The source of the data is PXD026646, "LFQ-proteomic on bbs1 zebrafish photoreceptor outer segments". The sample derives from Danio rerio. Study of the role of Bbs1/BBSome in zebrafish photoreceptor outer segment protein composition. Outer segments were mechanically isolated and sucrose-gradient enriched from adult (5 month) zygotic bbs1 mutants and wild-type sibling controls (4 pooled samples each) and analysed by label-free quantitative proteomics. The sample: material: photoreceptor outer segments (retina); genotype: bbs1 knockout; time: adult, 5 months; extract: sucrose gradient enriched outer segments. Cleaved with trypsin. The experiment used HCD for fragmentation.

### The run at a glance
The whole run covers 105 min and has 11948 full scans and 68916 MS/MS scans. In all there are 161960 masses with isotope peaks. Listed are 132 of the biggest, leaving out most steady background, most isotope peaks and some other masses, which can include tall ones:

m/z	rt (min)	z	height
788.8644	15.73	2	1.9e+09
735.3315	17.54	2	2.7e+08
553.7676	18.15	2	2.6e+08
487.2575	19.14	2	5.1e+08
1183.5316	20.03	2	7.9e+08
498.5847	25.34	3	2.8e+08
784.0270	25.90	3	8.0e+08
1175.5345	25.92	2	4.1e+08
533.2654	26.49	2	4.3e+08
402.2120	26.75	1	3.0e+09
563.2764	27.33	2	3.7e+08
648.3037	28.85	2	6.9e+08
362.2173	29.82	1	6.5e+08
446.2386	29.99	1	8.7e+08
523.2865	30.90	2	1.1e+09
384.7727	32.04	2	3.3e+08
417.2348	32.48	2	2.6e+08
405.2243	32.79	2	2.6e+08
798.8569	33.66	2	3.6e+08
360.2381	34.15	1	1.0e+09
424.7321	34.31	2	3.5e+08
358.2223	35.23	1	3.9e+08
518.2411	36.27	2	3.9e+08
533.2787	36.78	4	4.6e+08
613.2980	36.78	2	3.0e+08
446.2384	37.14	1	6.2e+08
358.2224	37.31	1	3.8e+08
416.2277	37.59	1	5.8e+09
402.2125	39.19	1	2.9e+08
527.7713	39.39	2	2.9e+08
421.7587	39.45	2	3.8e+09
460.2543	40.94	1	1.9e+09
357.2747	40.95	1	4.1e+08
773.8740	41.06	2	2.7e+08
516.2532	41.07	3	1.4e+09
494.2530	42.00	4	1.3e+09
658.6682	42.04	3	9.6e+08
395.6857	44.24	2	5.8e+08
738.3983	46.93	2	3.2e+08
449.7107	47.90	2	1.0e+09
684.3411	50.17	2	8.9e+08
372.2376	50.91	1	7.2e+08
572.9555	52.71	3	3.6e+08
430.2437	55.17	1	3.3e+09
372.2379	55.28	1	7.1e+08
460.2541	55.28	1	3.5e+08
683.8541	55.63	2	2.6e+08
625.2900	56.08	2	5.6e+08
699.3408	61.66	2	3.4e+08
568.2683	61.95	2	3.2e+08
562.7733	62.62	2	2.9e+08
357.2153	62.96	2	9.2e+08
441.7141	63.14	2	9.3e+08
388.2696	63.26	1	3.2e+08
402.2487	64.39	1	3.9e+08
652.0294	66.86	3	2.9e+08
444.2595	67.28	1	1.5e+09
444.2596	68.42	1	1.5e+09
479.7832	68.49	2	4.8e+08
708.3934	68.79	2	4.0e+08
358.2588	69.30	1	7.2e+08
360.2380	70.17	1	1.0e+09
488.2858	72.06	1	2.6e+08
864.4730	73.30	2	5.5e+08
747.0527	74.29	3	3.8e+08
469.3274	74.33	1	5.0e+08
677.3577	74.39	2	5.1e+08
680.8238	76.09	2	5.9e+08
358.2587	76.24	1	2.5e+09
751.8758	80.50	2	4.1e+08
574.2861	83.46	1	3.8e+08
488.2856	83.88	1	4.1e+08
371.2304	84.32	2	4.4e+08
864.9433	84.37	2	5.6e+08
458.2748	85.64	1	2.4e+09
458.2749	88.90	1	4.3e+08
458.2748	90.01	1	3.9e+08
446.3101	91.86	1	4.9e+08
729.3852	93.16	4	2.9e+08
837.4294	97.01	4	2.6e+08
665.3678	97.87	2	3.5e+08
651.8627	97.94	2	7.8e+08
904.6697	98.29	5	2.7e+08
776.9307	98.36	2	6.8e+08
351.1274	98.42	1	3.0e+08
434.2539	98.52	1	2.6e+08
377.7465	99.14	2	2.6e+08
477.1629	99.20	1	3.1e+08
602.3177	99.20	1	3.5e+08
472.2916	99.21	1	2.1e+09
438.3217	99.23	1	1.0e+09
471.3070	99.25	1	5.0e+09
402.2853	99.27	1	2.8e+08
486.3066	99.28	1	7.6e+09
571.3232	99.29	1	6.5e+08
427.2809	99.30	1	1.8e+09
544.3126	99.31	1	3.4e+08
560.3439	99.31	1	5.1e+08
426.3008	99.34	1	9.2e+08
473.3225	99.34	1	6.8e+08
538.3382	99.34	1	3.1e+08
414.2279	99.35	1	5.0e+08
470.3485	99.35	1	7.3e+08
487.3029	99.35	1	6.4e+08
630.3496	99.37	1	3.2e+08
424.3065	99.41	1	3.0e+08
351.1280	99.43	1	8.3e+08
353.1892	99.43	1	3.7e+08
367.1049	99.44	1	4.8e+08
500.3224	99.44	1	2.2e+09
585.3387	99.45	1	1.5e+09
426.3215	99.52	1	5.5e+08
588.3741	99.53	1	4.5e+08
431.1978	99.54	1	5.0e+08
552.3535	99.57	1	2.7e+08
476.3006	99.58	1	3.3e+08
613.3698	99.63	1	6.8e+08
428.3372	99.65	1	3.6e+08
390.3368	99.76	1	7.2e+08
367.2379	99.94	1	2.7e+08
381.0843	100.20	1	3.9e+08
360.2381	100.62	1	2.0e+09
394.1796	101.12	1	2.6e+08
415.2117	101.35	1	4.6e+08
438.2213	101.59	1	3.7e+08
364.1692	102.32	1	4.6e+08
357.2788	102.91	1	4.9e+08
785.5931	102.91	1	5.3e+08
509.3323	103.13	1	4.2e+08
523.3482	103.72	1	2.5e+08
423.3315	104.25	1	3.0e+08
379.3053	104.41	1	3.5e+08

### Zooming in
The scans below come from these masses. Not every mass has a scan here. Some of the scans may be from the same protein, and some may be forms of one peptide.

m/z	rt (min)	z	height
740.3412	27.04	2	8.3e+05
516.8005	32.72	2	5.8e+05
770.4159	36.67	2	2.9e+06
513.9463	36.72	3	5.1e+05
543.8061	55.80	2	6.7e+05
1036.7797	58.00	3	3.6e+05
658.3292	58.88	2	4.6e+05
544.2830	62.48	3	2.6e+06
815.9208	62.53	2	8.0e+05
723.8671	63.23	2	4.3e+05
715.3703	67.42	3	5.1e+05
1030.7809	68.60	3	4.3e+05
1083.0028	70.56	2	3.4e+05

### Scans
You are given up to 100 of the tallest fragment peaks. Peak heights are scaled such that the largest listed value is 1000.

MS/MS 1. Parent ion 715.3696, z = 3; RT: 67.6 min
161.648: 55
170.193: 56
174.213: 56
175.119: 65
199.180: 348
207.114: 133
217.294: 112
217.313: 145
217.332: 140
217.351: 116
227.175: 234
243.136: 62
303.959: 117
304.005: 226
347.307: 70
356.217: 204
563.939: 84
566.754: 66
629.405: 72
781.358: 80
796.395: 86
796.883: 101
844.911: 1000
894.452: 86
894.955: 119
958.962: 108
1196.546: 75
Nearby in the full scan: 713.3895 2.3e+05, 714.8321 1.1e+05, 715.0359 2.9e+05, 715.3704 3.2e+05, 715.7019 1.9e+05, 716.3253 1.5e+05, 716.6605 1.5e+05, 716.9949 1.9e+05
What each peak is:
y15++: 844.911
y16++ +V: 894.452
y17++ +E: 958.962
b2 +II: 227.175
b3 +E: 356.217
a2: 199.180
int IE: 243.136
y16++ 13C: 894.955
Match: IIEVPPIEYSSPEREEAGK picked at isotope +1
Reliability: 60%
Other candidates: something else (confidence 40%)
Protein: palmitoyl-CoA hydrolase (acot7, A0A8M2BEP9), if the peptide is right

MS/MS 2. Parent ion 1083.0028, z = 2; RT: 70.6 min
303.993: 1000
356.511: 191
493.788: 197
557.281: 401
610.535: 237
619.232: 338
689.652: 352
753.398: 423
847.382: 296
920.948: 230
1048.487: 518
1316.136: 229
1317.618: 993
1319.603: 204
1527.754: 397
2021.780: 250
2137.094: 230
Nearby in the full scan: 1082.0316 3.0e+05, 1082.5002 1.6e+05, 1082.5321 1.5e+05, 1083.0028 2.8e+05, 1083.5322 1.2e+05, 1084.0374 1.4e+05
What each peak is:
y10: 1048.487
y13 +PTA: 1317.618
y15 +PI: 1527.754
b8: 847.382
b6-H2O: 619.232
Match: ESGTDFPIPTAPGVSDSETEK picked at isotope +1
Reliability: 60%
Other candidates: something else (confidence 40%)
Protein: Septin 4b isoform X1 (septin4b, A0AC58H9N7), if the peptide is right

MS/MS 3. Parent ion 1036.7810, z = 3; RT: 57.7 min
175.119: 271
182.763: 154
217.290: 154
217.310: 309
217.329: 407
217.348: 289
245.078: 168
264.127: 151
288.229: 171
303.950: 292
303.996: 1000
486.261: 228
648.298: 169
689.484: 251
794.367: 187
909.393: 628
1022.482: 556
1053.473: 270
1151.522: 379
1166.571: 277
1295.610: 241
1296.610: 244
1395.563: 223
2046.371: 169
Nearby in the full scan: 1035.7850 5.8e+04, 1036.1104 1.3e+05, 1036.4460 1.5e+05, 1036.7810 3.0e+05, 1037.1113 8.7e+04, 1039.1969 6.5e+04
What each peak is:
y1 +R: 175.119
y6: 794.367
y7 +D: 909.393
y8 +L: 1022.482
y9 +E: 1151.522
b4: 486.261
b9: 1053.473
b10 +I: 1166.571
b11 +E: 1295.610
b11++: 648.298
int ED: 245.078
b11 13C: 1296.610
Match: VETRPPEDEIEGDDEDEELDETM[Oxidation]LER picked at isotope +2
Reliability: 90%
Protein: Mitochondrial import receptor subunit TOM22 homolog (tomm22, Q6IQJ1)

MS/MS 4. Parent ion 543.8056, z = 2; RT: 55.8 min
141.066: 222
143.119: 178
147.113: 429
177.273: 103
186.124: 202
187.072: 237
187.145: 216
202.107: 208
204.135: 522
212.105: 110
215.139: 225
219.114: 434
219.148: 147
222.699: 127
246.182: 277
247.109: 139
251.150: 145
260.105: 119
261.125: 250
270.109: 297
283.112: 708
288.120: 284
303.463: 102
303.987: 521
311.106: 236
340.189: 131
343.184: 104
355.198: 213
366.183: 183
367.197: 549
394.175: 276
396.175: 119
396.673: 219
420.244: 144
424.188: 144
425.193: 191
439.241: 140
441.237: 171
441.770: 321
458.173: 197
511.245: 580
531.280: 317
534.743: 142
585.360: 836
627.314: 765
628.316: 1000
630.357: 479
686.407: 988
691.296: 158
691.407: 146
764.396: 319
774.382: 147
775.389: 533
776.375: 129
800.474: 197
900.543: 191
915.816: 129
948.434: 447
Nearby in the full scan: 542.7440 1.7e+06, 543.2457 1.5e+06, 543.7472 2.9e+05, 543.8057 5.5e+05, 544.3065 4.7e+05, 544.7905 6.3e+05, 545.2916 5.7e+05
What each peak is:
y1 +K: 147.113
y2 +V: 246.182
y5 +PLE: 585.360
y6 +T: 686.407
y8 +TL: 900.543
b2 +AD: 187.072
b3 +T: 288.120
y8-H2O++: 441.770
b3-H2O: 270.109
int PLE: 340.189
int TPLE: 441.237
Match: ADTLTPLEVK
Reliability: 99%
Protein: Septin 4b isoform X1 (septin4b, A0AC58H9N7)
Probable co-eluting peptide: M[Oxidation]YFPYYGK (2+), giving y2 204.135, b2 311.106, y3 367.197, b3 458.173, y5 627.314, y6 774.382

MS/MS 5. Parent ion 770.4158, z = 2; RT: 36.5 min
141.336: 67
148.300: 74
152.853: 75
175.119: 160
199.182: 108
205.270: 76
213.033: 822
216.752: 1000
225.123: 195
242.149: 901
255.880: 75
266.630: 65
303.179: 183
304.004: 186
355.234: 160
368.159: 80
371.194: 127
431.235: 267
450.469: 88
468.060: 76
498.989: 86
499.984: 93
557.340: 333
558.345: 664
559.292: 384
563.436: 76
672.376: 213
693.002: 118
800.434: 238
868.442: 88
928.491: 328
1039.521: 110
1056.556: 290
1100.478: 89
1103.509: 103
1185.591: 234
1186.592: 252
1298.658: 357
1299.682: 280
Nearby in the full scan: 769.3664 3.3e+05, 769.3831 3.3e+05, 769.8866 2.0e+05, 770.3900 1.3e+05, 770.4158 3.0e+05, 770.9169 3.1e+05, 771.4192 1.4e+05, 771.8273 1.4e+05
What each peak is:
y1 +R: 175.119
y2 +Q: 303.179
y3 +Q: 431.235
y4 +Q: 559.292
y5 +I: 672.376
y6 +Q: 800.434
y7 +Q: 928.491
y8 +Q: 1056.556
y9 +E: 1185.591
b2 +LQ: 242.149
b3 +L: 355.234
b7: 868.442
y8-NH3: 1039.521
b2-NH3: 225.123
y9 13C: 1186.592
Match: LQLEQQQIQQQR
Reliability: 99%
Protein: Mitochondrial import receptor subunit TOM22 homolog (tomm22, Q6IQJ1)

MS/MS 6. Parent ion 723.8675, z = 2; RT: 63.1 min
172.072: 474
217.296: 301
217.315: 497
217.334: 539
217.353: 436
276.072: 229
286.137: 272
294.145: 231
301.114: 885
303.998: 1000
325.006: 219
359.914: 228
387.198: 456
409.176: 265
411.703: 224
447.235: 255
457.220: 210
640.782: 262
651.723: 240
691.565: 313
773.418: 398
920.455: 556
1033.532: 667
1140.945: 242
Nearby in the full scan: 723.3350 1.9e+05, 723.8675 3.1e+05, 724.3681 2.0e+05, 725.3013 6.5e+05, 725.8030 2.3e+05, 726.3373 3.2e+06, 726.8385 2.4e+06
What each peak is:
y3 +PDR: 387.198
y7: 773.418
y8 +M[Oxidation]: 920.455
y9 +I: 1033.532
b2 +NG: 172.072
b3 +E: 301.114
Match: NGEIIM[Oxidation]SVSLPDR
Reliability: 99%
Protein: palmitoyl-CoA hydrolase (acot7, A0A8M2BEP9)

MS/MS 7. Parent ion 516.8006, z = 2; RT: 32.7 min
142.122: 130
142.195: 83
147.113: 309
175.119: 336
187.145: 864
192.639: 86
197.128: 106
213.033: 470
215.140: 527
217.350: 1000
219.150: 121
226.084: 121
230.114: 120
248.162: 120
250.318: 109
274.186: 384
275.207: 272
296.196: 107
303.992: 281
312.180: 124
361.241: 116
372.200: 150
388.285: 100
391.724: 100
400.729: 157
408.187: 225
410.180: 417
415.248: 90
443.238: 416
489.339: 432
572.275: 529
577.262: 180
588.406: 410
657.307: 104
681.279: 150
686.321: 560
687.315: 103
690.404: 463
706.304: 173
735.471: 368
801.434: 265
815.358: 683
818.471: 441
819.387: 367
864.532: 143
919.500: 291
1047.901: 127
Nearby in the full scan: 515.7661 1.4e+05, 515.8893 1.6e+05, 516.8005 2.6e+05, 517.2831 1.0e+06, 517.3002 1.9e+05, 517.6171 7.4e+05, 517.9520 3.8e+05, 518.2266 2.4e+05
What each peak is:
y1 +K: 147.113
y2 +T: 248.162
y3 +I: 361.241
y6 +TVE: 690.404
y7 +Q: 818.471
y8 +T: 919.500
b2 +IT: 215.140
y7-NH3: 801.434
y7-H2O++: 400.729
b2-H2O: 197.128
a2: 187.145
Match: ITQTVEITK
Reliability: 90%
Protein: Septin 4b isoform X1 (septin4b, A0AC58H9N7)

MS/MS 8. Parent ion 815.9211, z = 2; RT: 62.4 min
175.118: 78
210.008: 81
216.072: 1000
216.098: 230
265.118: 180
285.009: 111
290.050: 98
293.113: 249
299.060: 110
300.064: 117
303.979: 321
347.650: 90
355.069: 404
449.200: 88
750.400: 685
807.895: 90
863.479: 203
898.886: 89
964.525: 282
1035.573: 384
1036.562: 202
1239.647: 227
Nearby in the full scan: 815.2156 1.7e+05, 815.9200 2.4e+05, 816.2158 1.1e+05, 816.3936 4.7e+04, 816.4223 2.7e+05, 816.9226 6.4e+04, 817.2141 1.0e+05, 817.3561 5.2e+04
What each peak is:
y1 +R: 175.118
y6: 750.400
y7 +L: 863.479
y8 +T: 964.525
y9 +A: 1035.573
y11 +GF: 1239.647
b2 +EY: 293.113
b4 +VG: 449.200
a2: 265.118
Match: EYVGFATLPNQVHR
Reliability: 99%
Protein: Septin 4b isoform X1 (septin4b, A0AC58H9N7)

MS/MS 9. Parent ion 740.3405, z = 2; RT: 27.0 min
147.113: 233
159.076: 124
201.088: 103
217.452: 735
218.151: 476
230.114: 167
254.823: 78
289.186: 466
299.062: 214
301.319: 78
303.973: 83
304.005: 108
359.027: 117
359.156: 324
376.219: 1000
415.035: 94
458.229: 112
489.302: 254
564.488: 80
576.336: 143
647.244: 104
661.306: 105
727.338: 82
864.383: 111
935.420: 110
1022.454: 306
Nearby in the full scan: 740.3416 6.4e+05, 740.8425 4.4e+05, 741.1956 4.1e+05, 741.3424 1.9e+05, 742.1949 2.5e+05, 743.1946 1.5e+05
What each peak is:
y1 +K: 147.113
y2 +A: 218.151
y3 +A: 289.186
y4 +S: 376.219
y5 +L: 489.302
y6 +S: 576.336
y7 +C[Trioxidation]: 727.338
y8 +H: 864.383
y9 +A: 935.420
y10 +S: 1022.454
y13++ +AEV: 661.306
b2 +SA: 159.076
b3 +A: 230.114
b4 +E: 359.156
b5 +V: 458.229
int AE: 201.088
Match: SAAEVSAHC[Trioxidation]SLSAAK
Reliability: 90%
Protein: Mitochondrial import receptor subunit TOM22 homolog (tomm22, Q6IQJ1)

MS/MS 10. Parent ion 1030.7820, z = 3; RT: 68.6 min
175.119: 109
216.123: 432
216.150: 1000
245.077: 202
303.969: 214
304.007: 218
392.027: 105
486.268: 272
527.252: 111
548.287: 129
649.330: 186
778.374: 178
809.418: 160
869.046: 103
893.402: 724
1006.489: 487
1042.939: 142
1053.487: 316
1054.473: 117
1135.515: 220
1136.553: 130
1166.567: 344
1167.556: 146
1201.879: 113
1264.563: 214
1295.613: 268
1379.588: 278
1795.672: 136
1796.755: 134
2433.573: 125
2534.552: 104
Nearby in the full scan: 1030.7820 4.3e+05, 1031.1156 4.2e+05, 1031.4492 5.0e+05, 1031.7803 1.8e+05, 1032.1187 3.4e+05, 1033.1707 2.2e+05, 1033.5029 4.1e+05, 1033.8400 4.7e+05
What each peak is:
y1 +R: 175.119
y4 +MLE: 548.287
y5 +T: 649.330
y6 +E: 778.374
y7 +D: 893.402
y8 +L: 1006.489
y9 +E: 1135.515
y10 +E: 1264.563
y11 +D: 1379.588
b4: 486.268
b7 +PPE: 809.418
b9 +DE: 1053.487
b9++: 527.252
b10 +I: 1166.567
b11 +E: 1295.613
b18++: 1042.939
int ED: 245.077
Match: VETRPPEDEIEGDDEDEELDETMLER
Reliability: 99%
Protein: Mitochondrial import receptor subunit TOM22 homolog (tomm22, Q6IQJ1)

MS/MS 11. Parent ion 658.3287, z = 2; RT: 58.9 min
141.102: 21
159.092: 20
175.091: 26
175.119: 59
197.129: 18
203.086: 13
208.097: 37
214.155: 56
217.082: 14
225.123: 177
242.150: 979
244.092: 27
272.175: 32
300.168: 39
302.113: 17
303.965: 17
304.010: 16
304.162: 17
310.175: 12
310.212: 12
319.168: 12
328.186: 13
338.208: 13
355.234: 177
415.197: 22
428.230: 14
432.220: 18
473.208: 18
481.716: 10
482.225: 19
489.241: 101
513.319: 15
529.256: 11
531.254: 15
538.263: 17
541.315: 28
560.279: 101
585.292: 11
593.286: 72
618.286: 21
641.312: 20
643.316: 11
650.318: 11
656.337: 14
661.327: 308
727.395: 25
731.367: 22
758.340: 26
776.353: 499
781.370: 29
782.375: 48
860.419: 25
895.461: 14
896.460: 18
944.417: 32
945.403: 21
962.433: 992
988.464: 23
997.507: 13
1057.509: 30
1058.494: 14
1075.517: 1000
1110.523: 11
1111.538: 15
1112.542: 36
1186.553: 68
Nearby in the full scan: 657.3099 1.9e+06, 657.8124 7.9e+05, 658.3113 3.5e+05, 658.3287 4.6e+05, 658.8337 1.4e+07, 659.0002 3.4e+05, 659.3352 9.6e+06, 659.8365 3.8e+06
What each peak is:
y1 +R: 175.119
y3 +SG: 319.168
y5 +PD: 531.254
y6 +S: 618.286
y7 +L: 731.367
y8 +E: 860.419
y9 +Q: 988.464
b3 +[Acetyl]-ATI: 328.186
b5 +QE: 585.292
y11-NH3++: 593.286
b3-H2O: 310.175
Match: [Acetyl]-ATIQELSPDSGR
Reliability: 90%
Protein: Mitochondrial import receptor subunit TOM22 homolog (tomm22, Q6IQJ1)

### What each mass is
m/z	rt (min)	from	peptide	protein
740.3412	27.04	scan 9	SAAEVSAHC[Trioxidation]SLSAAK	tomm22
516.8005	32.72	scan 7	ITQTVEITK	septin4b
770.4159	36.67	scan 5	LQLEQQQIQQQR	tomm22
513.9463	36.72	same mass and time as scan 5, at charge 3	LQLEQQQIQQQR	tomm22
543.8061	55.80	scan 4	ADTLTPLEVK	septin4b
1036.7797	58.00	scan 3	VETRPPEDEIEGDDEDEELDETM[Oxidation]LER picked at isotope +2	tomm22
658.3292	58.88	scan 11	[Acetyl]-ATIQELSPDSGR	tomm22
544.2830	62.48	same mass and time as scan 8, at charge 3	EYVGFATLPNQVHR	septin4b
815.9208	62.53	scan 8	EYVGFATLPNQVHR	septin4b
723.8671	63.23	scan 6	NGEIIM[Oxidation]SVSLPDR	acot7
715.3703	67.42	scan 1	IIEVPPIEYSSPEREEAGK picked at isotope +1 (uncertain)	acot7, if the peptide is right
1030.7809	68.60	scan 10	VETRPPEDEIEGDDEDEELDETMLER	tomm22
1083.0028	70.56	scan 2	ESGTDFPIPTAPGVSDSETEK picked at isotope +1 (uncertain)	septin4b, if the peptide is right

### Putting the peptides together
- Scans 3, 5, 9, 10 and 11: 4 peptides of Mitochondrial import receptor subunit TOM22 homolog (tomm22, Q6IQJ1). These scans cover residues 2-39, 53-67 and 98-109 of its 134 residues.
- Scans 4, 7 and 8: 3 peptides of Septin 4b isoform X1 (septin4b, A0AC58H9N7). These scans cover residues 147-160, 206-214 and 315-324 of its 539 residues. Scan 2 may belong here too.